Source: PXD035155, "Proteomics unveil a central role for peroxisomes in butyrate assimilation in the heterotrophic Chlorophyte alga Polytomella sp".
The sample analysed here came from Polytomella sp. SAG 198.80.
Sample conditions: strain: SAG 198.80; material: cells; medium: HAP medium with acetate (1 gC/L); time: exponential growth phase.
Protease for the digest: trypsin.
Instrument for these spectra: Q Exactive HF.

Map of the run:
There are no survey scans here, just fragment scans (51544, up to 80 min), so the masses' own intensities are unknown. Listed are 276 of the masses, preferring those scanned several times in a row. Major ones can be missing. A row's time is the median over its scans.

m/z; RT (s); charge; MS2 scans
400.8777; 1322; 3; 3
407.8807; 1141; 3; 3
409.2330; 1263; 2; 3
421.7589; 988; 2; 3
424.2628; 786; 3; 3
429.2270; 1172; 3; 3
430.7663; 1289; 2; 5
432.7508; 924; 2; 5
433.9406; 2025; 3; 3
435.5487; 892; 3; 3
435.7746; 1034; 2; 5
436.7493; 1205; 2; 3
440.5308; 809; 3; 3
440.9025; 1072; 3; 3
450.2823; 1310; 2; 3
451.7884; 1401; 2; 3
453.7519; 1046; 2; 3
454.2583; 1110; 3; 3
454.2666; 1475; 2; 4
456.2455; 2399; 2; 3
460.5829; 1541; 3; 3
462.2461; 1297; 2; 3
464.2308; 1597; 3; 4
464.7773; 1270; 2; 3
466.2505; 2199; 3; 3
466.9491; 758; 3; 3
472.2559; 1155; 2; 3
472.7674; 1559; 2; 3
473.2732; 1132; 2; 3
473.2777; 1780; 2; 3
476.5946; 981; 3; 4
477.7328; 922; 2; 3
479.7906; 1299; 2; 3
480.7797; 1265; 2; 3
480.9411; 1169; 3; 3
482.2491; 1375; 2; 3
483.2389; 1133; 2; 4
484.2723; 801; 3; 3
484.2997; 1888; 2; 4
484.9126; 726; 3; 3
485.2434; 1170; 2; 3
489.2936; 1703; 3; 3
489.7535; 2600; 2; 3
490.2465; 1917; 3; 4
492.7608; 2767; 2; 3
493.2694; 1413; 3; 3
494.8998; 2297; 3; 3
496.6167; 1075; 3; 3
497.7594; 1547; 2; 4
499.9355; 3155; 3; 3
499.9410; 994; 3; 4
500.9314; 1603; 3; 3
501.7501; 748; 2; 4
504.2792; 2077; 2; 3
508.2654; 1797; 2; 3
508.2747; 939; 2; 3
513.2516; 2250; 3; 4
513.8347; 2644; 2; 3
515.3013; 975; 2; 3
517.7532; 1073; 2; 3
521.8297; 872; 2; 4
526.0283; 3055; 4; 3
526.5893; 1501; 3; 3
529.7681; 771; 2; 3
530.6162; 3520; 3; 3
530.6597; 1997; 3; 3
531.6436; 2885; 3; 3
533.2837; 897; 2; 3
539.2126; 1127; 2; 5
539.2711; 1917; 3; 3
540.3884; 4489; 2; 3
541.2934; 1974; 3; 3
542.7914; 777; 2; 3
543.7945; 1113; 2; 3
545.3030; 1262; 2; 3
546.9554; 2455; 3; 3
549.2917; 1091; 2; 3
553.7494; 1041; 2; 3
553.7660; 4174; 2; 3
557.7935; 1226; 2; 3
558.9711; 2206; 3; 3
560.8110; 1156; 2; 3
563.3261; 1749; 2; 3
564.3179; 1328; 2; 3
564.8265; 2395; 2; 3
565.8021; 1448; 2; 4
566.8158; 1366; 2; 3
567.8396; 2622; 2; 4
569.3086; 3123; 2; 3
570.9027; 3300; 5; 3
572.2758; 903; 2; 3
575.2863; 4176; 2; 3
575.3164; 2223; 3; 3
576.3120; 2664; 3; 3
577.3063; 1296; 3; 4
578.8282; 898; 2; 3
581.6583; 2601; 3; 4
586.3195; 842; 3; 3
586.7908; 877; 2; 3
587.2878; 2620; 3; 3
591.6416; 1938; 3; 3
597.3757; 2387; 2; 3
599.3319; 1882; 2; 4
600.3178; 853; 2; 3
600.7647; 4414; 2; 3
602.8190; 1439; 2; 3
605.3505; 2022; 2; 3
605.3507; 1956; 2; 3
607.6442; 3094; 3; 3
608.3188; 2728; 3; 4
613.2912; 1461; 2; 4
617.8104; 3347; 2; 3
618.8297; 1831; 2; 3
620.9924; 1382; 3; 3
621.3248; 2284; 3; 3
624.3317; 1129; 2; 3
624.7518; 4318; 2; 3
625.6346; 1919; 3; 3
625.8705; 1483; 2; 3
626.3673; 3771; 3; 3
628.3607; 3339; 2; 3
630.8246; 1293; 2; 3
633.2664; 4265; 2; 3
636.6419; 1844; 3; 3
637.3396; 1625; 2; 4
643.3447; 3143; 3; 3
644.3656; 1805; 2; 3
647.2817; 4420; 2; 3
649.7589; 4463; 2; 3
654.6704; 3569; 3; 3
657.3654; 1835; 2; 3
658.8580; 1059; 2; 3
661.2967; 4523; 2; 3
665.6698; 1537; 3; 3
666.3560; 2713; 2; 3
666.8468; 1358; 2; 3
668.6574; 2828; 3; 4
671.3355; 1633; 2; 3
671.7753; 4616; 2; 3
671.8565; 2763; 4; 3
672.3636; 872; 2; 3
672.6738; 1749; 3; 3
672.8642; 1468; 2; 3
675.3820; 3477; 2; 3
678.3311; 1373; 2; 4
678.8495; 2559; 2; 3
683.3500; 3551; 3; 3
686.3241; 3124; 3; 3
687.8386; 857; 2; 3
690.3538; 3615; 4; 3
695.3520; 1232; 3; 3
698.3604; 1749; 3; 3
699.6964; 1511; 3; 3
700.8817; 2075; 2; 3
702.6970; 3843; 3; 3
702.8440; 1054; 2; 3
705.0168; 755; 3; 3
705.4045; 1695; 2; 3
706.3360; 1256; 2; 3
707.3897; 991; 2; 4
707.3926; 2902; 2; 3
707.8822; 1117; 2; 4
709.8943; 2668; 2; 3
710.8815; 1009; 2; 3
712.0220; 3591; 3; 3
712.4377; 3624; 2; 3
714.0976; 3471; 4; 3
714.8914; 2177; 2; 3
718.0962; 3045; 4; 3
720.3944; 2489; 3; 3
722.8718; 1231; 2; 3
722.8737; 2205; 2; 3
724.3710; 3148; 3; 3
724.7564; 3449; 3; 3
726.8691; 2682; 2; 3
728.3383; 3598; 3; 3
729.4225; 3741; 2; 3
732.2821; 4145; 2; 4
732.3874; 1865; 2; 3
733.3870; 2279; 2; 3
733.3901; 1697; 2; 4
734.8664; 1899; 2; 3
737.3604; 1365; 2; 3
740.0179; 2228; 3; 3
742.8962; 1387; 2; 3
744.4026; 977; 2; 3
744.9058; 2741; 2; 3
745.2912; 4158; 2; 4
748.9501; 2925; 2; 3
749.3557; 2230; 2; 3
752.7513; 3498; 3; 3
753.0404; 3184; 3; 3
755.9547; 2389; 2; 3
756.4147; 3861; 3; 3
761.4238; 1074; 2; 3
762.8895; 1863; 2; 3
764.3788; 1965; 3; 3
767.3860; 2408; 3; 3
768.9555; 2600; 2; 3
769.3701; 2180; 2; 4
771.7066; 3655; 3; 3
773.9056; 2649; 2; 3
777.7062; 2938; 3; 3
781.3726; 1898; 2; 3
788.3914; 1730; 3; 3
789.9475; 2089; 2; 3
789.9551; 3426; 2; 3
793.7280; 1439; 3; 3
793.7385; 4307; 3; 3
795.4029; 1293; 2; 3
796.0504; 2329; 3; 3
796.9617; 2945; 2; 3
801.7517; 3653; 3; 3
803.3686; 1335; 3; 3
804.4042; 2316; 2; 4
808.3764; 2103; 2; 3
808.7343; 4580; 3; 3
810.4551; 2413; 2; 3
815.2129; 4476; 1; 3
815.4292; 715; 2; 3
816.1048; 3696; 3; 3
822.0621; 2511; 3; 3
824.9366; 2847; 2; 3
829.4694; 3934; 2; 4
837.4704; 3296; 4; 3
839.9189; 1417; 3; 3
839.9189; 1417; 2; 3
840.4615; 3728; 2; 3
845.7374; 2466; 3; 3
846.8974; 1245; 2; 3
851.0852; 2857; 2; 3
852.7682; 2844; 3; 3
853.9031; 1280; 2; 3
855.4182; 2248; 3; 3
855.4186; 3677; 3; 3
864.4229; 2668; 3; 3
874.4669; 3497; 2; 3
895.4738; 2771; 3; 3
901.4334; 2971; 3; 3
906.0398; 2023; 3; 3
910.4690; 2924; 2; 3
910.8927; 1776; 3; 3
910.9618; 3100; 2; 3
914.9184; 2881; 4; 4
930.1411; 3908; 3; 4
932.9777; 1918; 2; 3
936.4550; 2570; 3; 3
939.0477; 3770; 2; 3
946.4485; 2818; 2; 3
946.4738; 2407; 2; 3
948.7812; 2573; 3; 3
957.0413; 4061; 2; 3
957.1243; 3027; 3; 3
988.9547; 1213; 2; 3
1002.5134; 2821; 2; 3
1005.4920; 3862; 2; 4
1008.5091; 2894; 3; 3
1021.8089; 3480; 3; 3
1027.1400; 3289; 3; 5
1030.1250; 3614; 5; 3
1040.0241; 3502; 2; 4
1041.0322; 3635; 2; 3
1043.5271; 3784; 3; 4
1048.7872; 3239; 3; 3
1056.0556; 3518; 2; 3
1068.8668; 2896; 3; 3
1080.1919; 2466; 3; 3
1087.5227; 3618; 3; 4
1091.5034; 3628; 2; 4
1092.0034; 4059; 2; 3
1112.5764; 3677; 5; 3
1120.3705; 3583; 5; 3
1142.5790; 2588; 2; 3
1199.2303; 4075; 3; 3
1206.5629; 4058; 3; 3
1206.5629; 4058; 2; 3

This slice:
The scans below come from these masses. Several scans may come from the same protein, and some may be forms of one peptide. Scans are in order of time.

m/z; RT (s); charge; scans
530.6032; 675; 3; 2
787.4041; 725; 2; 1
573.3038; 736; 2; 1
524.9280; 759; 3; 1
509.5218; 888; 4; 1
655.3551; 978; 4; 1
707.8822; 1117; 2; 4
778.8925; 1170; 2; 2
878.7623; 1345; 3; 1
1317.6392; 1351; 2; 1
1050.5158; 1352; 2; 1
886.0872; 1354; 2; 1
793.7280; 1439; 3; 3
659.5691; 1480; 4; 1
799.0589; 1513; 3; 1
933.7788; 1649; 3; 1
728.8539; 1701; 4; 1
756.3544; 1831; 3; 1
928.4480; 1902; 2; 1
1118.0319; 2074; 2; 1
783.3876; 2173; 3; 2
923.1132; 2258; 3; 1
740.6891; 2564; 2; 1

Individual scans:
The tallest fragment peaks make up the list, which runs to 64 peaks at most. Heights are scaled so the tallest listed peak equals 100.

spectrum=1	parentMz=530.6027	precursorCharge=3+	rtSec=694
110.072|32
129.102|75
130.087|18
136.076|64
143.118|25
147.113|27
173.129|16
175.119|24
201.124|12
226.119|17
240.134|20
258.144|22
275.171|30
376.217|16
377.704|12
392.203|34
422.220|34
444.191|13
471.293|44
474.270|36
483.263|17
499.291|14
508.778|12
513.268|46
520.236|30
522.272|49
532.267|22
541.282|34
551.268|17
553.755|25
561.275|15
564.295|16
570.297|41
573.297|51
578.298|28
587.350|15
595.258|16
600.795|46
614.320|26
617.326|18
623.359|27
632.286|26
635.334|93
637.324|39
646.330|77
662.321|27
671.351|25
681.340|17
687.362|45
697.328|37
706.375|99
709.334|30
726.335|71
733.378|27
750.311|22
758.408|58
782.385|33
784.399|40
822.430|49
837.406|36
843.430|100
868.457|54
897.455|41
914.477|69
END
Interpreted peaks: 147.11 y1 +K, 275.17 y2 +Q, 376.22 y3 +T, 635.33 y6 +STA, 706.38 y7 +A, 843.43 y8 +H, 422.22 y8 2+, 522.27 y10 2+ +TV, 129.10 y1-H2O, 130.09 y1-NH3, 258.14 y2-NH3, 617.33 y6-H2O, 513.27 y10-H2O 2+, 564.30 y11-NH3 2+, 637.32 y12-H2O 2+, 110.07 H immonium
Top candidate: QGLM[+15.9949]TTVHASTATQK, 99%

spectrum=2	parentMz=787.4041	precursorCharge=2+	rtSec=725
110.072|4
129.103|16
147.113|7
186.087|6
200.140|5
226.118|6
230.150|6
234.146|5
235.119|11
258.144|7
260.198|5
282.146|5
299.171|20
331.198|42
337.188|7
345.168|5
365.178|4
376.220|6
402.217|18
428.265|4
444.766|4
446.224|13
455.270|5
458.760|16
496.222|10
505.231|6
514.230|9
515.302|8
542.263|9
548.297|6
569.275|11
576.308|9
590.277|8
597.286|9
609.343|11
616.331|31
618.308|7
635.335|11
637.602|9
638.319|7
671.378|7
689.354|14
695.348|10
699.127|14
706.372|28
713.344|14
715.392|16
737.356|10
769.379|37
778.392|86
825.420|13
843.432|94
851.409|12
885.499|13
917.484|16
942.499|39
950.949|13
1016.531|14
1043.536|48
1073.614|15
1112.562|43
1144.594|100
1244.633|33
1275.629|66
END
Against scan 1, this peptide measures about 15.99 Da lighter. The peaks in common include scan 1's y1, y3, y6, y7 and y8.
Interpreted peaks: 147.11 y1 +K, 376.22 y3 +TQ, 548.30 y5 +TA, 635.34 y6 +S, 706.37 y7 +A, 843.43 y8 +H, 942.50 y9 +V, 1043.54 y10 +T, 1144.59 y11 +T, 1275.63 y12 +M, 638.32 y12 2+, 186.09 b2 +QG, 299.17 b3 +L, 129.10 y1-H2O, 258.14 y2-NH3, 618.31 y6-NH3, 825.42 y8-H2O, 282.15 b3-NH3, 514.23 b5-NH3, 851.41 b8-NH3, 778.39 prec-H2O 2+, 110.07 H immonium
Top candidate: QGLMTTVHASTATQK, 99%

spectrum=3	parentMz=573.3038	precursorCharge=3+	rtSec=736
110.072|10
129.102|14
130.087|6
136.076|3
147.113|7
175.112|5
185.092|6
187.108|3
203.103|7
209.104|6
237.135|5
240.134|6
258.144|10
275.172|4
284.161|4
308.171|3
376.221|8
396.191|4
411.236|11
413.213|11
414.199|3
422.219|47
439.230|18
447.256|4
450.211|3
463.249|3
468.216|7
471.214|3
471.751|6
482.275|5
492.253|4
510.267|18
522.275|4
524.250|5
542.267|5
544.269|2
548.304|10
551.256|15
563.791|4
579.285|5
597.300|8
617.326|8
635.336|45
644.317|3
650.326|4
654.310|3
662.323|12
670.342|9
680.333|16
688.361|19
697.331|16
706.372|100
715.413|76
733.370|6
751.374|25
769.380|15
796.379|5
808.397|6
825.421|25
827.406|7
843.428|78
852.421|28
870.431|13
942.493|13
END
Relative to scan 1, this peptide measures about 128.10 Da heavier. The peaks in common include scan 1's y1, y2, y3, y6, y7, y8, y8 2+ and y10 2+.
Interpreted peaks: 147.11 y1 +K, 275.17 y2 +Q, 376.22 y3 +T, 447.26 y4 +A, 548.30 y5 +T, 635.34 y6 +S, 706.37 y7 +A, 843.43 y8 +H, 422.22 y8 2+, 942.49 y9 +V, 471.75 y9 2+, 522.28 y10 2+ +T, 129.10 y1-H2O, 130.09 y1-NH3, 258.14 y2-NH3, 617.33 y6-H2O, 688.36 y7-H2O, 825.42 y8-H2O, 413.21 y8-H2O 2+, 563.79 y11-H2O 2+, 240.13 b2-NH3, 185.09 internal TT-H2O, 203.10 internal TT, 209.10 internal HA, 237.14 internal VH, 308.17 internal VHA, 439.23 internal TTVH, 110.07 H immonium
Top candidate: KQGLM[+15.9949]TTVHASTATQK, 99%

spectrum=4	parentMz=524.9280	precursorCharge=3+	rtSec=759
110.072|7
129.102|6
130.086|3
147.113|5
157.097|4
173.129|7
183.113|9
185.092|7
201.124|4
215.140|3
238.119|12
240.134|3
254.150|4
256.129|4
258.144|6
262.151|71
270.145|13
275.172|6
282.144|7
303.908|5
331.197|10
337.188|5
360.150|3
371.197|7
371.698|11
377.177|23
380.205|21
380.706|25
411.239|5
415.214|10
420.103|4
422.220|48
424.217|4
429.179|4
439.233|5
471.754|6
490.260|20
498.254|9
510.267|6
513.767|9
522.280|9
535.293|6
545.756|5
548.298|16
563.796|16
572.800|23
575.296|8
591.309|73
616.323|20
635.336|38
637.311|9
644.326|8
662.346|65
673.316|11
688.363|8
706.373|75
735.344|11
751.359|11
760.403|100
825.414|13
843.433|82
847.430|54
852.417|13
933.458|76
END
Compared with scan 1, this peptide measures about 17.02 Da lighter. Shared peaks include that scan's y1, y2, y6, y7, y8, y8 2+ and y10 2+.
Interpreted peaks: 147.11 y1 +K, 275.17 y2 +Q, 635.34 y6, 706.37 y7 +A, 843.43 y8 +H, 422.22 y8 2+, 471.75 y9 2+ +V, 522.28 y10 2+ +T, 572.80 y11 2+ +T, 282.14 b3 +[-17.0265]-QGL, 429.18 b4 +M[+15.9949], 129.10 y1-H2O, 130.09 y1-NH3, 258.14 y2-NH3, 688.36 y7-H2O, 825.41 y8-H2O, 513.77 y10-NH3 2+, 563.80 y11-H2O 2+, 637.31 y12-H2O 2+, 254.15 a3, 439.23 internal TTVH, 110.07 H immonium
Top candidate: [-17.0265]-QGLM[+15.9949]TTVHASTATQK, 99%

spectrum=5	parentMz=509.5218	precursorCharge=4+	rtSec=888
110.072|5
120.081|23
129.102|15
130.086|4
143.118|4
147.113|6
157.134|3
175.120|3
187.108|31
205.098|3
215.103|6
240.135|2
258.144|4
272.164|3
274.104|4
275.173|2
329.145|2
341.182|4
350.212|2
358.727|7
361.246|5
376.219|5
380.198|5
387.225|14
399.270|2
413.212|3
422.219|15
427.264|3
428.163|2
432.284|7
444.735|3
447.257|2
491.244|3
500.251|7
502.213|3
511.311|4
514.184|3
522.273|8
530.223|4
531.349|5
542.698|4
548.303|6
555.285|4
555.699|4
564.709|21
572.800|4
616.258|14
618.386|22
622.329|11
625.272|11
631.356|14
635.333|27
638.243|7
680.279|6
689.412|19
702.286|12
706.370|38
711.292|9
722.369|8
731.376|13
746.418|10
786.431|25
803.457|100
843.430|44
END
Compared with scan 3, this peptide measures about 317.17 Da heavier. The peaks in common include scan 3's y3, y4, y5, y6, y7, y8, y8 2+ and y10 2+.
Interpreted peaks: 147.11 y1 +K, 275.17 y2 +Q, 376.22 y3 +T, 447.26 y4 +A, 548.30 y5 +T, 635.33 y6 +S, 706.37 y7 +A, 843.43 y8 +H, 422.22 y8 2+, 522.27 y10 2+ +TV, 572.80 y11 2+ +T, 731.38 y14 2+ +GLM[+15.9949], 205.10 b2 +FG, 631.36 b6, 129.10 y1-H2O, 130.09 y1-NH3, 258.14 y2-NH3, 413.21 y8-H2O 2+, 722.37 y14-H2O 2+, 427.26 internal GIKQ, 110.07 H immonium, 120.08 F immonium
Top candidate: FGIKQGLM[+15.9949]TTVHASTATQK, 99%

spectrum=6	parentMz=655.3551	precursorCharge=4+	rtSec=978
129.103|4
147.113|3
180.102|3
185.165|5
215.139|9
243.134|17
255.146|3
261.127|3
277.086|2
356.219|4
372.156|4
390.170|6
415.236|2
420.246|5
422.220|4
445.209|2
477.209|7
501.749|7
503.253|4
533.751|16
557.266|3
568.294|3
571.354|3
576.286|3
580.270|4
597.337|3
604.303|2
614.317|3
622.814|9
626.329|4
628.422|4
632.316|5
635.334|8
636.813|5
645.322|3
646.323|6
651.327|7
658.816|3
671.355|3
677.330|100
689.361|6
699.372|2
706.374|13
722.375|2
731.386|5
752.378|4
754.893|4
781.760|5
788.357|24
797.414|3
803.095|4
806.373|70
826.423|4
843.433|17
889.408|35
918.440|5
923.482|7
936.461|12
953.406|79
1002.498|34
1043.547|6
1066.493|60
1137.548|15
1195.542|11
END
Compared with scan 5, this peptide measures about 583.33 Da heavier. Recurring here: scan 5's y1, y6, y7, y8 and y8 2+.
Interpreted peaks: 147.11 y1 +K, 635.33 y6, 706.37 y7 +A, 843.43 y8 +H, 422.22 y8 2+, 1043.55 y10 +TV, 646.32 y12 2+ +M[+15.9949]T, 129.10 y1-H2O, 180.10 y3-NH3 2+, 614.32 y12-CH4SO 2+, 722.38 y14-H2O 2+, 185.17 a2
Top candidate: VINEKFGIKQGLM[+15.9949]TTVHASTATQK, 90%
Another precursor seems to contribute: LEIM[+15.9949]EPC[+57.0215]SSVK, charge 2, m/z 654.81; its peaks: 243.13 b2, 356.22 b3, 420.25 y4, 503.25 b4, 677.33 y6, 806.37 y7, 953.41 y8, 1066.49 y9, 1195.54 y10

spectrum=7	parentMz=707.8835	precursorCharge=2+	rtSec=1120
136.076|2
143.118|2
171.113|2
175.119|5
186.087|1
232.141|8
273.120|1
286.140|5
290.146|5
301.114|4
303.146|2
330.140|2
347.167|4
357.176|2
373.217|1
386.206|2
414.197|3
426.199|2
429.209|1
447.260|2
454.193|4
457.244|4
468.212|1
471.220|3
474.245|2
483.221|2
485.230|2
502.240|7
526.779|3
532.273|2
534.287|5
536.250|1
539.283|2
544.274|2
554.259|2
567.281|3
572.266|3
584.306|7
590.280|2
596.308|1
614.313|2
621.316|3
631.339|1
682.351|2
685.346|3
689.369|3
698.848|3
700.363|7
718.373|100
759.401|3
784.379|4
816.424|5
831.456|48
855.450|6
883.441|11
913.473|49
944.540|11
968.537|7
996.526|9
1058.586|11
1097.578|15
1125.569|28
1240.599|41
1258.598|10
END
Interpreted peaks: 447.26 y5, 534.29 y6 +S, 621.32 y7 +S, 718.37 y8 +P, 831.46 y9 +I, 944.54 y10 +I, 1058.59 y11 +N, 171.11 b2 +AV, 286.14 b3 +N[+0.9840], 357.18 b4 +A, 471.22 b5 +N, 584.31 b6 +I, 700.36 y8-H2O, 614.31 y13-NH3 2+, 454.19 b5-NH3, 567.28 b6-NH3, 143.12 a2, 186.09 internal AN, 301.11 internal N[+0.9840]AN, 414.20 internal N[+0.9840]ANI
Top candidate: AVN[+0.9840]ANIIPSSTGAAK, 99%

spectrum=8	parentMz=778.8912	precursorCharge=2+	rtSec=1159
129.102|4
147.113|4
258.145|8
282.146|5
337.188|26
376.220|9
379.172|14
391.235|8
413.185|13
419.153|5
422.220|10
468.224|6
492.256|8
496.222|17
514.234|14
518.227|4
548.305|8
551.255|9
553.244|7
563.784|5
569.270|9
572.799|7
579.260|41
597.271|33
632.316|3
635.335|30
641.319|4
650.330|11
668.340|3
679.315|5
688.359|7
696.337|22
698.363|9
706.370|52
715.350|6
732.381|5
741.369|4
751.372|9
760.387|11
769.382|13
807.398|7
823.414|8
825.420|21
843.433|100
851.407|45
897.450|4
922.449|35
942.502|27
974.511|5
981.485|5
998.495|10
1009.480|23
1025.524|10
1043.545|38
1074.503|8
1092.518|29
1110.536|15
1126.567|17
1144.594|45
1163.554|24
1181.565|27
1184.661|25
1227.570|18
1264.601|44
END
Against scan 4, this peptide measures about 15.99 Da lighter. Shared peaks include scan 4's b3, y1, y6, y7, y8, y8 2+ and y11 2+. Shifted by that mass: that scan's b4 to 413.19.
Interpreted peaks: 147.11 y1 +K, 376.22 y3 +TQ, 548.31 y5 +TA, 635.34 y6 +S, 706.37 y7 +A, 843.43 y8 +H, 422.22 y8 2+, 942.50 y9 +V, 1043.55 y10 +T, 1144.59 y11 +T, 572.80 y11 2+, 282.15 b3 +[-17.0265]-QGL, 413.19 b4 +M, 514.23 b5 +T, 851.41 b8 +TVH, 922.45 b9 +A, 1009.48 b10 +S, 1110.54 b11 +T, 1181.57 b12 +A, 129.10 y1-H2O, 258.15 y2-NH3, 688.36 y7-H2O, 825.42 y8-H2O, 496.22 b5-H2O, 597.27 b6-H2O, 696.34 b7-H2O, 1092.52 b11-H2O, 1163.55 b12-H2O, 1264.60 b13-H2O, 823.41 a8, 981.49 a10
Top candidate: [-17.0265]-QGLMTTVHASTATQK, 99%

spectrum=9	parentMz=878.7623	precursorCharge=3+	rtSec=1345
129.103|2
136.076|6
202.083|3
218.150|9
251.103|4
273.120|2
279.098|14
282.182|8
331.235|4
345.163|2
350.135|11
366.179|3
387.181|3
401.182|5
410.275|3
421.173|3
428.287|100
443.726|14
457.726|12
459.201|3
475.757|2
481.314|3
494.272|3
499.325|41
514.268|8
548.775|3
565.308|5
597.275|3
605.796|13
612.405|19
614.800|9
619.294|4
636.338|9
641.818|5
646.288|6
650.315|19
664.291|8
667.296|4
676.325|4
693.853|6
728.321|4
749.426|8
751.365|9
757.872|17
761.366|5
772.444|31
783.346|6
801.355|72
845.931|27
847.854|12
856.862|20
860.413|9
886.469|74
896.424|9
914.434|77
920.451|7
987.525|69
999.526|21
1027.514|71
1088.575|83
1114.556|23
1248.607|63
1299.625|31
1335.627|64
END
Interpreted peaks: 218.15 y2 +AK, 331.24 y3 +L, 428.29 y4 +P, 499.33 y5 +A, 612.41 y6 +L, 772.44 y7 +C[+57.0215], 886.47 y8 +N, 987.53 y9 +T, 494.27 y9 2+, 1088.58 y10 +T, 1248.61 y11 +C[+57.0215], 1335.63 y12 +S, 279.10 b2 +YD, 350.14 b3 +A, 421.17 b4 +A, 664.29 b6 +KD, 801.36 b7 +H, 401.18 b7 2+, 914.43 b8 +I, 457.73 b8 2+, 1027.51 b9 +I, 514.27 b9 2+, 1114.56 b10 +S, 614.80 b11 2+ +N, 1299.63 b12 +A, 650.32 b12 2+, 129.10 y1-H2O, 410.28 y4-H2O, 646.29 b6-H2O, 783.35 b7-H2O, 896.42 b8-H2O, 548.78 b10-H2O 2+, 605.80 b11-H2O 2+, 641.82 b12-NH3 2+, 251.10 a2, 999.53 a9, 202.08 internal SN, 273.12 internal SNA, 282.18 internal LAP, 366.18 internal DHI, 459.20 internal NC[+57.0215]LA, 136.08 Y immonium
Top candidate: YDAAKDHIISNASC[+57.0215]TTNC[+57.0215]LAPLAK, 99%

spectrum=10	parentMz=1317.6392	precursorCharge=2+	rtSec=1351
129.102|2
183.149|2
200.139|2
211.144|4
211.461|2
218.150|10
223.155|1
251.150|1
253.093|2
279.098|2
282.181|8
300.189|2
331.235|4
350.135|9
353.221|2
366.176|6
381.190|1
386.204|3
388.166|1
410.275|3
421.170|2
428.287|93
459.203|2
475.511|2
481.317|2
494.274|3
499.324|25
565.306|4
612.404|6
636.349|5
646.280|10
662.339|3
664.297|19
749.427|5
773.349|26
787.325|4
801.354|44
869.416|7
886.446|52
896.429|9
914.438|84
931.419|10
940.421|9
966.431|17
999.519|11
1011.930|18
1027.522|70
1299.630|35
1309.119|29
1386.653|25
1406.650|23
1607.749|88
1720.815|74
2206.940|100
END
The same neutral mass as scan 9, at another charge and at about the same time. Shared peaks include scan 9's b8, b9, b12, y2, y3, y4, y5 and y6.
Interpreted peaks: 218.15 y2 +AK, 331.24 y3 +L, 428.29 y4 +P, 499.32 y5 +A, 612.40 y6 +L, 1607.75 y15, 1720.82 y16 +I, 279.10 b2 +YD, 350.14 b3 +A, 421.17 b4 +A, 664.30 b6 +KD, 801.35 b7 +H, 914.44 b8 +I, 1027.52 b9 +I, 1299.63 b12 +SNA, 1386.65 b13 +S, 1011.93 b18 2+, 129.10 y1-H2O, 200.14 y2-H2O, 410.28 y4-H2O, 646.28 b6-H2O, 896.43 b8-H2O, 886.45 a8, 1309.12 prec-NH3 2+, 183.15 internal PL-CO, 211.14 internal PL, 223.16 internal HI-CO, 251.15 internal HI, 253.09 internal DH, 282.18 internal LAP, 353.22 internal APLA, 366.18 internal DHI, 381.19 internal KDH, 386.20 internal DAAK, 388.17 internal NC[+57.0215]L, 459.20 internal NC[+57.0215]LA, 494.27 internal KDHI
Top candidate: YDAAKDHIISNASC[+57.0215]TTNC[+57.0215]LAPLAK, 99%

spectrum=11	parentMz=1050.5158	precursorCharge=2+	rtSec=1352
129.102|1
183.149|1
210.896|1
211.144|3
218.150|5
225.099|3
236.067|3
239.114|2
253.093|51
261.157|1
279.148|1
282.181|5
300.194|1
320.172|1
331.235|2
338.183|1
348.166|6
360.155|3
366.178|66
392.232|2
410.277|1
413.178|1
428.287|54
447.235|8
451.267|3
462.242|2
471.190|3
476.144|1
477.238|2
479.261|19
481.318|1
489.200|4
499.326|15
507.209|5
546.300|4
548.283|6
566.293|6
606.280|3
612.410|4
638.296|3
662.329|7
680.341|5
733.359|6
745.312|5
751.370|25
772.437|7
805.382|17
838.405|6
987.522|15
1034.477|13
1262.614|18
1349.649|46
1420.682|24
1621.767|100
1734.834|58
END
Compared with scan 10, this peptide measures about 534.25 Da lighter. Recurring here: that scan's y2, y3, y4, y5 and y6.
Interpreted peaks: 218.15 y2 +AK, 331.24 y3 +L, 428.29 y4 +P, 499.33 y5 +A, 612.41 y6 +L, 772.44 y7 +C[+57.0215], 987.52 y9 +TN, 1262.61 y11 +C[+71.0371]T, 1349.65 y12 +S, 1420.68 y13 +A, 1621.77 y15 +SN, 1734.83 y16 +I, 253.09 b2 +DH, 366.18 b3 +I, 479.26 b4 +I, 566.29 b5 +S, 680.34 b6 +N, 751.37 b7 +A, 838.41 b8 +S, 129.10 y1-H2O, 410.28 y4-H2O, 348.17 b3-H2O, 548.28 b5-H2O, 662.33 b6-H2O, 733.36 b7-H2O, 225.10 a2, 338.18 a3, 451.27 a4, 183.15 internal PL-CO, 211.14 internal PL, 282.18 internal LAP
Top candidate: DHIISNASC[+71.0371]TTNC[+57.0215]LAPLAK, 75%

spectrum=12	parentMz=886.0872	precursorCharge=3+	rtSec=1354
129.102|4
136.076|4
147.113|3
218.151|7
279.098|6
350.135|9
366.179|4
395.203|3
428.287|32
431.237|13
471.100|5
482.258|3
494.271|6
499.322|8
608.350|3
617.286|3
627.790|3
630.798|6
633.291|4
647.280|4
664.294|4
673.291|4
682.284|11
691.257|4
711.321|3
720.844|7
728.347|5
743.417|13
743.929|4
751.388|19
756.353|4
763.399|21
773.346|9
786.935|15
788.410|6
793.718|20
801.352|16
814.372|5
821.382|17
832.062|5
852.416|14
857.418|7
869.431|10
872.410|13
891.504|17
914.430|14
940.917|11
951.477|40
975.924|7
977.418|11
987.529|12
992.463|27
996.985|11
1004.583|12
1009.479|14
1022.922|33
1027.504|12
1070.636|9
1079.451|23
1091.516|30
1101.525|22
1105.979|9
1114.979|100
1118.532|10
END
Interpreted peaks: none made
Top candidate: no peptide assigned

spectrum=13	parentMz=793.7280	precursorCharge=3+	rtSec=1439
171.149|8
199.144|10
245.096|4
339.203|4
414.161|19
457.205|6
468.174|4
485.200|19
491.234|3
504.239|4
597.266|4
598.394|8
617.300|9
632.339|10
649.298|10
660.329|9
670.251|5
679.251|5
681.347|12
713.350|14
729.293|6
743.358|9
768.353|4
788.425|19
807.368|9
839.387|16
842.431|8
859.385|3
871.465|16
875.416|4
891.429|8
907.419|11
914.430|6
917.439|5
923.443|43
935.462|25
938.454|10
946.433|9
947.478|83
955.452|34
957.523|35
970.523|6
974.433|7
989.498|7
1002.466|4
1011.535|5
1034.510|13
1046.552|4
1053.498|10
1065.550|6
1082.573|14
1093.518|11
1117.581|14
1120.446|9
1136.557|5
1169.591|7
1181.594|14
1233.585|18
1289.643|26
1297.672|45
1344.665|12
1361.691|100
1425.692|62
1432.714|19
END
Interpreted peaks: none made
Top candidate: not identified

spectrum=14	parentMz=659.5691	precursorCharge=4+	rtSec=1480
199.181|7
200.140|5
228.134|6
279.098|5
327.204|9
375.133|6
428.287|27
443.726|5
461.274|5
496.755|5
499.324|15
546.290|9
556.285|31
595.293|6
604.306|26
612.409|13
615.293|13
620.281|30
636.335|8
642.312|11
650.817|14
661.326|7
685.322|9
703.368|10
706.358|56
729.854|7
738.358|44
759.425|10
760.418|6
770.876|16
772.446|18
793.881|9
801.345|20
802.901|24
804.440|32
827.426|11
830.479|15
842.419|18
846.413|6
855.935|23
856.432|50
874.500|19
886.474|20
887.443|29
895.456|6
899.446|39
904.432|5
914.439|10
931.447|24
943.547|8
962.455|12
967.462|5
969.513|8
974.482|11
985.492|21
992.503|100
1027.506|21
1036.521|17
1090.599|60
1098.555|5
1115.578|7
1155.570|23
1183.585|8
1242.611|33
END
Against scan 9, this peptide measures about 0.98 Da heavier. Recurring here: scan 9's b7, b8, b9, y4, y5, y6, y7 and y8. Moved by the same mass, divided by the ion's charge: that scan's b11 2+ to 615.29, b12 2+ to 650.82.
Interpreted peaks: 428.29 y4, 499.32 y5 +A, 612.41 y6 +L, 772.45 y7 +C[+57.0215], 886.47 y8 +N, 279.10 b2 +YD, 801.35 b7, 914.44 b8 +I, 1027.51 b9 +I, 615.29 b11 2+ +SN[+0.9840], 650.82 b12 2+ +A, 200.14 y2-H2O, 969.51 y9-H2O, 685.32 b13-H2O 2+
Top candidate: YDAAKDHIISN[+0.9840]ASC[+57.0215]TTNC[+57.0215]LAPLAK, 85%

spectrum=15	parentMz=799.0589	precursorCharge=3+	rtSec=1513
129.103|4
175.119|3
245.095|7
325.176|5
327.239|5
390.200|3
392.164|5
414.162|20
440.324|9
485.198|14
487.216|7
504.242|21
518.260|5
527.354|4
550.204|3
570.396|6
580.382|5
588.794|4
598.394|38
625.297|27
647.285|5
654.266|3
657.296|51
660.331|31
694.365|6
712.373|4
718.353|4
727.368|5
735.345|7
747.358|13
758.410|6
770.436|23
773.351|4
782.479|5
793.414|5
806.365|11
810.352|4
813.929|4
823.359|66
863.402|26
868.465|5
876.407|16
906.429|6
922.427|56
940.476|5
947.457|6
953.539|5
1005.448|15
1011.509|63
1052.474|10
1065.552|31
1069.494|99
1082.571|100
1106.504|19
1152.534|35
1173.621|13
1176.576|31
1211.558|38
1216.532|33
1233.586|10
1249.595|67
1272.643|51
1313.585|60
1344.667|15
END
Interpreted peaks: 390.20 y3 +NEK, 504.24 y4 +N, 660.33 y6 +GV, 823.36 y7 +M[+31.9898], 922.43 y8 +V, 1069.49 y9 +F, 1216.53 y10 +M[+15.9949], 1313.59 y11 +P, 657.30 y11 2+, 327.24 b3 +KVV, 440.32 b4 +I, 527.35 b5 +S, 598.39 b6 +A, 782.48 b8 +PS, 1082.57 b11 +NDA, 129.10 y1-H2O, 487.22 y4-NH3, 1052.47 y9-NH3, 1152.53 y10-CH4SO, 1249.60 y11-CH4SO, 625.30 y11-CH4SO 2+, 580.38 b6-H2O, 1065.55 b11-NH3, 570.40 a6, 245.10 internal PM[+15.9949], 392.16 internal PM[+15.9949]F, 414.16 internal PSND, 485.20 internal PSNDA, 654.27 internal PM[+15.9949]FVM[+31.9898]
Top candidate: KVVISAPSNDAPM[+15.9949]FVM[+31.9898]GVNNEK, 90%

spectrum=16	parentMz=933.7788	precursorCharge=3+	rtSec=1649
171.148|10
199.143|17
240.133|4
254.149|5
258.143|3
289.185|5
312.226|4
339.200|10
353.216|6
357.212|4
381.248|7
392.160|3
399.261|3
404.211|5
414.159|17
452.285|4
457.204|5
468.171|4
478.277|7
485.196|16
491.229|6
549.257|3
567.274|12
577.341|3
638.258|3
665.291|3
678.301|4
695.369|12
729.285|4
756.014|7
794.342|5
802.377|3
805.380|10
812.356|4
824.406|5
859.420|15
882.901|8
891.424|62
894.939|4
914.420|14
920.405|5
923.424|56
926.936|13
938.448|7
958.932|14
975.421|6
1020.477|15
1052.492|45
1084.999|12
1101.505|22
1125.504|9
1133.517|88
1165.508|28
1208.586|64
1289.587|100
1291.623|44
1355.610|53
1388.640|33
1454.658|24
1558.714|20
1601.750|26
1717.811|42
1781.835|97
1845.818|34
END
Interpreted peaks: 289.19 y3 +AAK, 404.21 y4 +D, 567.27 y5 +Y, 695.37 y6 +K, 824.41 y7 +E, 938.45 y8 +N, 1052.49 y9 +N, 1208.59 y11 +GV, 1355.61 y12 +M[+15.9949], 678.30 y12 2+, 1601.75 y14 +FV, 1845.82 y16 +PM[+15.9949], 923.42 y16 2+, 958.93 y17 2+ +A, 1165.51 y21 2+, 199.14 b2 +VV, 312.23 b3 +I, 399.26 b4 +S, 549.26 y5-H2O, 1291.62 y12-CH4SO, 1781.84 y16-CH4SO, 891.42 y16-CH4SO 2+, 914.42 y16-H2O 2+, 926.94 y17-CH4SO 2+, 1133.52 y21-CH4SO 2+, 381.25 b4-H2O, 452.29 b5-H2O, 171.15 a2, 392.16 internal PM[+15.9949]F, 414.16 internal PSND, 457.20 internal VNNE, 485.20 internal PSNDA, 491.23 internal PM[+15.9949]FV
Top candidate: VVISAPSNDAPM[+15.9949]FVM[+15.9949]GVNNEKYDAAK, 99%

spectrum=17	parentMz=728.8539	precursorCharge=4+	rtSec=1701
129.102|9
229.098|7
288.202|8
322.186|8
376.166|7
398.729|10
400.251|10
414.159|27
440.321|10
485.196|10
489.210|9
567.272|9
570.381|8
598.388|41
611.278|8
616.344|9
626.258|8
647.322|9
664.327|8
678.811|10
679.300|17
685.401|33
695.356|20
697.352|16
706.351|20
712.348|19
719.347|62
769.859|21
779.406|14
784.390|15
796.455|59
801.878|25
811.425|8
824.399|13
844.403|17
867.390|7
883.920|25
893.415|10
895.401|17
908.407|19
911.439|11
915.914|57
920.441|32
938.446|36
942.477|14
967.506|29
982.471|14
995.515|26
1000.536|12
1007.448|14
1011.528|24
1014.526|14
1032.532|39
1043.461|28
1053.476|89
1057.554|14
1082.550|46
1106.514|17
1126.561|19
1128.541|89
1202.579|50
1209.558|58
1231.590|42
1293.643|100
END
Compared with scan 16, the neutral mass is about 113.07 Da heavier. Recurring here: that scan's y5, y6, y7 and y8.
Interpreted peaks: 567.27 y5, 695.36 y6 +K, 824.40 y7 +E, 938.45 y8 +N, 1053.48 y9 +N[+0.9840], 1209.56 y11 +GV, 678.81 y12 2+ +M[+15.9949], 801.88 y14 2+ +FV, 867.39 y15 2+ +M, 915.91 y16 2+ +P, 440.32 b4, 598.39 b6 +SA, 1011.53 b10, 129.10 y1-H2O, 920.44 y8-H2O, 719.35 y13-H2O 2+, 883.92 y16-CH4SO 2+, 1293.64 b13-NH3, 647.32 b13-NH3 2+, 376.17 internal PMF, 414.16 internal PSND, 485.20 internal PSNDA
Top candidate: KVVISAPSNDAPMFVM[+15.9949]GVN[+0.9840]NEKYDAAK, 80%; alternatively KVVISAPSNDAPMFVM[+15.9949]GVNN[+0.9840]EKYDAAK, 5%

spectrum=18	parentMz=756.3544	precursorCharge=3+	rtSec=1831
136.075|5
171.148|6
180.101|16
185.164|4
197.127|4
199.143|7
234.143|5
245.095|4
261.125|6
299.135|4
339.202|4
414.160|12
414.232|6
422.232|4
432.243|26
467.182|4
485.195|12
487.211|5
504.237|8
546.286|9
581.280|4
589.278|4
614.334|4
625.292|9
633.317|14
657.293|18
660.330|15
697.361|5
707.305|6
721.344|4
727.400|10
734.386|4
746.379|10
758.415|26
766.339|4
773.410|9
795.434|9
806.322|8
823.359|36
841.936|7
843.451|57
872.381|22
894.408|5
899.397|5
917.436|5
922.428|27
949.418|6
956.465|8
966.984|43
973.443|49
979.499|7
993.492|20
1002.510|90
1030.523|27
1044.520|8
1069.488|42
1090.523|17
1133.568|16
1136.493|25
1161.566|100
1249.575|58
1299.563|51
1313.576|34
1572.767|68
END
Interpreted peaks: 504.24 y4, 660.33 y6 +GV, 823.36 y7 +M[+31.9898], 922.43 y8 +V, 1069.49 y9 +F, 1313.58 y11 +PM[+15.9949], 657.29 y11 2+, 899.40 y16 2+, 199.14 b2 +VV, 487.21 y4-NH3, 806.32 y7-NH3, 1249.58 y11-CH4SO, 625.29 y11-CH4SO 2+, 171.15 a2
Top candidate: VVISAPSNDAPM[+15.9949]FVM[+31.9898]GVNNEK, 40%

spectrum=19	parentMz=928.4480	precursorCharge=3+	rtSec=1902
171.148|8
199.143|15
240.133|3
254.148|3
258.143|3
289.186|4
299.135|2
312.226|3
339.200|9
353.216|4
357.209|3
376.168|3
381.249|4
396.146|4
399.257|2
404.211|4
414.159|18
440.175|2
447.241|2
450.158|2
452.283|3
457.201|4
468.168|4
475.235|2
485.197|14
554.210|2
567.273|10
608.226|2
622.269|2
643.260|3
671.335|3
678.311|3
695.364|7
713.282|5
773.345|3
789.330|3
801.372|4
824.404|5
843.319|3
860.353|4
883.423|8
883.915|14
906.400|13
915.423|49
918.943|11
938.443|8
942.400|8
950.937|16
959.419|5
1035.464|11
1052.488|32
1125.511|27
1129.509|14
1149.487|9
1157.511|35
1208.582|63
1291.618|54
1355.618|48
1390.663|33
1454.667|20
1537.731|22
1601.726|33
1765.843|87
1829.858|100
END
Compared with scan 16, the neutral mass is about 15.99 Da lighter. The peaks in common include that scan's y6, y7, y8, y9, y11, y12, y12 2+ and y14. Moved by the same mass, divided by the ion's charge: scan 16's y16 to 1829.86, y16 2+ to 915.42, y17 2+ to 950.94, y21 2+ to 1157.51.
Interpreted peaks: 289.19 y3 +AAK, 404.21 y4 +D, 567.27 y5 +Y, 695.36 y6 +K, 824.40 y7 +E, 938.44 y8 +N, 1052.49 y9 +N, 1208.58 y11 +GV, 1355.62 y12 +M[+15.9949], 678.31 y12 2+, 1454.67 y13 +V, 1601.73 y14 +F, 801.37 y14 2+, 1829.86 y16 +PM, 915.42 y16 2+, 950.94 y17 2+ +A, 1157.51 y21 2+, 199.14 b2 +VV, 312.23 b3 +I, 399.26 b4 +S, 1035.46 y9-NH3, 1291.62 y12-CH4SO, 1765.84 y16-CH4SO, 883.42 y16-CH4SO 2+, 918.94 y17-CH4SO 2+, 381.25 b4-H2O, 452.28 b5-H2O, 171.15 a2, 240.13 internal EK-H2O, 258.14 internal EK, 299.14 internal PSN, 376.17 internal PMF, 414.16 internal PSND, 457.20 internal VNNE, 475.24 internal PMFV, 485.20 internal PSNDA, 622.27 internal PMFVM[+15.9949]
Top candidate: VVISAPSNDAPMFVM[+15.9949]GVNNEKYDAAK, 99%

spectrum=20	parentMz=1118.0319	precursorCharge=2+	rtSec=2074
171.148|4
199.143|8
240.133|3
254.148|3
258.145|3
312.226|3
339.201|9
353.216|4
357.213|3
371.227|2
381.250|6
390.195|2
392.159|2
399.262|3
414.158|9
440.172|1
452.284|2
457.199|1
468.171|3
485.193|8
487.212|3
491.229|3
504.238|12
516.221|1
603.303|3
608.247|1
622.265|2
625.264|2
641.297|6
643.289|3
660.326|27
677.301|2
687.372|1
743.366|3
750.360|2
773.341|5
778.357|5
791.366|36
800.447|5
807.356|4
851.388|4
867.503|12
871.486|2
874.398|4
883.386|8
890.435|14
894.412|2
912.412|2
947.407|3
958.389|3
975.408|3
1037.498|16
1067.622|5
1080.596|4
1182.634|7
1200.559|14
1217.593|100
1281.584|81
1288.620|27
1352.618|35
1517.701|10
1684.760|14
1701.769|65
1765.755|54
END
Relative to scan 19, this peptide measures about 548.27 Da lighter. Recurring here: scan 19's b2, b3 and b4. Moved by the same mass, divided by the ion's charge: that scan's y16 to 1281.58 (y11 here), y16 2+ to 641.30 (y11 2+ here), y21 2+ to 883.39 (y16 2+ here).
Interpreted peaks: 390.20 y3 +NEK, 504.24 y4 +N, 603.30 y5 +V, 660.33 y6 +G, 791.37 y7 +M, 890.44 y8 +V, 1037.50 y9 +F, 1281.58 y11 +PM[+15.9949], 641.30 y11 2+, 1352.62 y12 +A, 1765.76 y16, 883.39 y16 2+, 199.14 b2 +VV, 312.23 b3 +I, 399.26 b4 +S, 258.15 y2-H2O, 487.21 y4-NH3, 643.29 y6-NH3, 1217.59 y11-CH4SO, 1288.62 y12-CH4SO, 1517.70 y14-CH4SO, 1701.77 y16-CH4SO, 851.39 y16-CH4SO 2+, 874.40 y16-H2O 2+, 381.25 b4-H2O, 452.28 b5-H2O, 171.15 a2, 371.23 internal VISA, 392.16 internal PM[+15.9949]F, 414.16 internal PSND, 457.20 internal VNNE, 485.19 internal PSNDA, 491.23 internal PM[+15.9949]FV, 622.27 internal PM[+15.9949]FVM
Top candidate: VVISAPSNDAPM[+15.9949]FVMGVNNEK, 99%

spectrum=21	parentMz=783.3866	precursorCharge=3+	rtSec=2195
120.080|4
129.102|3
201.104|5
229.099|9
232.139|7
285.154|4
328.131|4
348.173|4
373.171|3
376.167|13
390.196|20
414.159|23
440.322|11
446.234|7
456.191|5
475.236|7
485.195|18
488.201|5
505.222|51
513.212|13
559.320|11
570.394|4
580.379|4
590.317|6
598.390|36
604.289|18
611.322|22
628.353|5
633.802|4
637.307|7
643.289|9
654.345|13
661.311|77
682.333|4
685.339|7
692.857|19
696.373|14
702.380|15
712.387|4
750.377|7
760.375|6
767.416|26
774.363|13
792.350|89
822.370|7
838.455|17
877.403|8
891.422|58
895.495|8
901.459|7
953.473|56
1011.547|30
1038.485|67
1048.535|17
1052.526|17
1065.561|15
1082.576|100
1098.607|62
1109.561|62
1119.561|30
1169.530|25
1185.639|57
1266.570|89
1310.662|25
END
Relative to scan 15, this peptide measures about 47.02 Da lighter. The peaks in common include scan 15's b4, b6, b11 and y3. Moved by the same mass, divided by the ion's charge: scan 15's y10 to 1169.53, y11 to 1266.57, y11 2+ to 633.80.
Interpreted peaks: 390.20 y3 +NEK, 505.22 y4 +N[+0.9840], 604.29 y5 +V, 661.31 y6 +G, 792.35 y7 +M, 891.42 y8 +V, 1038.49 y9 +F, 1169.53 y10 +M, 1266.57 y11 +P, 633.80 y11 2+, 440.32 b4, 598.39 b6 +SA, 1011.55 b10, 1082.58 b11 +A, 590.32 b12 2+ +P, 1310.66 b13 +M, 129.10 y1-H2O, 373.17 y3-NH3, 488.20 y4-NH3, 580.38 b6-H2O, 1065.56 b11-NH3, 570.39 a6, 201.10 internal PM-CO, 229.10 internal PM, 376.17 internal PMF, 414.16 internal PSND, 475.24 internal PMFV, 485.20 internal PSNDA, 120.08 F immonium
Top candidate: KVVISAPSNDAPMFVMGVN[+0.9840]NEK, 98%

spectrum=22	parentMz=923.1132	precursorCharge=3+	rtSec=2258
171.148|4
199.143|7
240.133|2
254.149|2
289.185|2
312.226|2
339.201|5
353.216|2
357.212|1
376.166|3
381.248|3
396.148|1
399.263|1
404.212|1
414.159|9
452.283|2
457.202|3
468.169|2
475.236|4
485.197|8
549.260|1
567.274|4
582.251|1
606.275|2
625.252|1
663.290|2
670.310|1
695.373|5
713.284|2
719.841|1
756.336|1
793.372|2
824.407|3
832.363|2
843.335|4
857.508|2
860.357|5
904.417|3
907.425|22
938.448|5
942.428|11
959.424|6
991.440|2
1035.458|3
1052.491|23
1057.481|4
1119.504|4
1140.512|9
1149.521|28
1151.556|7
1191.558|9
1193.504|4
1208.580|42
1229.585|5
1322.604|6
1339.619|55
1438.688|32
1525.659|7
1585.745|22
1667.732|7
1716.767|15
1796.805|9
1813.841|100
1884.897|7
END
Compared with scan 19, the neutral mass is about 16.00 Da lighter. Recurring here: scan 19's y3, y4, y5, y6, y7, y8, y9 and y11. Shifted by that mass, divided by the ion's charge: scan 19's y12 to 1339.62, y12 2+ to 670.31, y13 to 1438.69, y14 to 1585.75, y14 2+ to 793.37.
Interpreted peaks: 289.19 y3 +AAK, 404.21 y4 +D, 567.27 y5 +Y, 695.37 y6 +K, 824.41 y7 +E, 938.45 y8 +N, 1052.49 y9 +N, 1151.56 y10 +V, 1208.58 y11 +G, 1339.62 y12 +M, 670.31 y12 2+, 1438.69 y13 +V, 719.84 y13 2+, 1585.75 y14 +F, 793.37 y14 2+, 1813.84 y16 +PM, 907.43 y16 2+, 1884.90 y17 +A, 1057.48 y19 2+ +ND, 1149.52 y21 2+ +PS, 199.14 b2 +VV, 312.23 b3 +I, 399.26 b4 +S, 549.26 y5-H2O, 1035.46 y9-NH3, 1191.56 y11-NH3, 1322.60 y12-NH3, 1796.81 y16-NH3, 991.44 y18-H2O 2+, 1140.51 y21-H2O 2+, 381.25 b4-H2O, 452.28 b5-H2O, 171.15 a2, 376.17 internal PMF, 414.16 internal PSND, 457.20 internal VNNE, 475.24 internal PMFV, 485.20 internal PSNDA, 582.25 internal PSNDAP, 606.28 internal PMFVM, 663.29 internal PMFVMG
Top candidate: VVISAPSNDAPMFVMGVNNEKYDAAK, 99%

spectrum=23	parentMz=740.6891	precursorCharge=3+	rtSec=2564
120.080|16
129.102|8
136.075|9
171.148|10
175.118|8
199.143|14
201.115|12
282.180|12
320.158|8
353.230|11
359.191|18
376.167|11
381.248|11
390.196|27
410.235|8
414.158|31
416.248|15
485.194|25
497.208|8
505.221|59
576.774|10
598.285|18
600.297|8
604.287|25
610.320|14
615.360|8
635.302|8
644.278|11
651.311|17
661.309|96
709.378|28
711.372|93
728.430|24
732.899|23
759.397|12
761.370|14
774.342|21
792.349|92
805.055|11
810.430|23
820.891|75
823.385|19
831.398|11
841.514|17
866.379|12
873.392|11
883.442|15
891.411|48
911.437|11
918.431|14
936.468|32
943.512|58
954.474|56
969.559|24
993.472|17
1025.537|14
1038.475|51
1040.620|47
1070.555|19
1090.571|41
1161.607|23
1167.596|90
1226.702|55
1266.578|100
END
Against scan 21, this peptide measures about 128.09 Da lighter. The peaks in common include scan 21's y3, y4, y5, y6, y7, y8, y9 and y11. Shifted by that mass: scan 21's b10 to 883.44 (b9 here), b11 to 954.47 (b10 here).
Interpreted peaks: 390.20 y3 +NEK, 505.22 y4 +N[+0.9840], 604.29 y5 +V, 661.31 y6 +G, 792.35 y7 +M, 891.41 y8 +V, 1038.48 y9 +F, 1266.58 y11 +PM, 199.14 b2 +VV, 883.44 b9, 954.47 b10 +A, 129.10 y1-H2O, 644.28 y6-NH3, 774.34 y7-H2O, 873.39 y8-H2O, 381.25 b4-H2O, 936.47 b10-H2O, 171.15 a2, 376.17 internal PMF, 414.16 internal PSND, 485.19 internal PSNDA, 120.08 F immonium
Top candidate: VVISAPSNDAPMFVMGVN[+0.9840]NEK, 95%

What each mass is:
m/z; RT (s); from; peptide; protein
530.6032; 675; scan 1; QGLM[+15.9949]TTVHASTATQK; Glyceraldehyde-3-phosphate dehydrogenase (A0A7S0V1G1)
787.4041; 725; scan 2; QGLMTTVHASTATQK; Glyceraldehyde-3-phosphate dehydrogenase (A0A7S0V1G1)
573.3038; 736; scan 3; KQGLM[+15.9949]TTVHASTATQK; Glyceraldehyde-3-phosphate dehydrogenase (A0A7S0V1G1)
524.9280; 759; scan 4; [-17.0265]-QGLM[+15.9949]TTVHASTATQK; Glyceraldehyde-3-phosphate dehydrogenase (A0A7S0V1G1)
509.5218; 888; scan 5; FGIKQGLM[+15.9949]TTVHASTATQK; Glyceraldehyde-3-phosphate dehydrogenase (A0A7S0V1G1)
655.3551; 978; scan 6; VINEKFGIKQGLM[+15.9949]TTVHASTATQK; Glyceraldehyde-3-phosphate dehydrogenase (A0A7S0V1G1)
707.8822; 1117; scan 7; AVN[+0.9840]ANIIPSSTGAAK; Glyceraldehyde-3-phosphate dehydrogenase (A0A7S0V1G1)
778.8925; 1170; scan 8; [-17.0265]-QGLMTTVHASTATQK; Glyceraldehyde-3-phosphate dehydrogenase (A0A7S0V1G1)
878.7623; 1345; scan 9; YDAAKDHIISNASC[+57.0215]TTNC[+57.0215]LAPLAK; Glyceraldehyde-3-phosphate dehydrogenase (A0A7S0V1G1)
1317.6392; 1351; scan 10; YDAAKDHIISNASC[+57.0215]TTNC[+57.0215]LAPLAK; Glyceraldehyde-3-phosphate dehydrogenase (A0A7S0V1G1)
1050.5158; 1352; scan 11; DHIISNASC[+71.0371]TTNC[+57.0215]LAPLAK (uncertain); Glyceraldehyde-3-phosphate dehydrogenase (A0A7S0V1G1), if the peptide is right
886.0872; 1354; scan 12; unlabelled; -
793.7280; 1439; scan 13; unlabelled; -
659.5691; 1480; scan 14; YDAAKDHIISN[+0.9840]ASC[+57.0215]TTNC[+57.0215]LAPLAK; Glyceraldehyde-3-phosphate dehydrogenase (A0A7S0V1G1)
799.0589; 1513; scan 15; KVVISAPSNDAPM[+15.9949]FVM[+31.9898]GVNNEK; Glyceraldehyde-3-phosphate dehydrogenase (A0A7S0V1G1)
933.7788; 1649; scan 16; VVISAPSNDAPM[+15.9949]FVM[+15.9949]GVNNEKYDAAK; Glyceraldehyde-3-phosphate dehydrogenase (A0A7S0V1G1)
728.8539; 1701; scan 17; KVVISAPSNDAPMFVM[+15.9949]GVN[+0.9840]NEKYDAAK (site uncertain); Glyceraldehyde-3-phosphate dehydrogenase (A0A7S0V1G1)
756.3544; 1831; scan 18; VVISAPSNDAPM[+15.9949]FVM[+31.9898]GVNNEK (only a guess); Glyceraldehyde-3-phosphate dehydrogenase (A0A7S0V1G1), if the peptide is right
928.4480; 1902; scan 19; VVISAPSNDAPMFVM[+15.9949]GVNNEKYDAAK; Glyceraldehyde-3-phosphate dehydrogenase (A0A7S0V1G1)
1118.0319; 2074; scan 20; VVISAPSNDAPM[+15.9949]FVMGVNNEK; Glyceraldehyde-3-phosphate dehydrogenase (A0A7S0V1G1)
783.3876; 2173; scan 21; KVVISAPSNDAPMFVMGVN[+0.9840]NEK; Glyceraldehyde-3-phosphate dehydrogenase (A0A7S0V1G1)
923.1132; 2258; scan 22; VVISAPSNDAPMFVMGVNNEKYDAAK; Glyceraldehyde-3-phosphate dehydrogenase (A0A7S0V1G1)
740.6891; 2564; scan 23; VVISAPSNDAPMFVMGVN[+0.9840]NEK; Glyceraldehyde-3-phosphate dehydrogenase (A0A7S0V1G1)

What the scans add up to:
- Scans 1, 2, 3, 4, 5, 6, 7, 8, 9, 10, 14, 15, 16, 17, 19, 20, 21, 22 and 23: 10 peptides of Glyceraldehyde-3-phosphate dehydrogenase (PPAR00522_LOCUS9514, A0A7S0V1G1, Polytomella parva). These scans cover residues 145-214 and 229-243 of its 366 residues. Scans 11 and 18 may belong here too.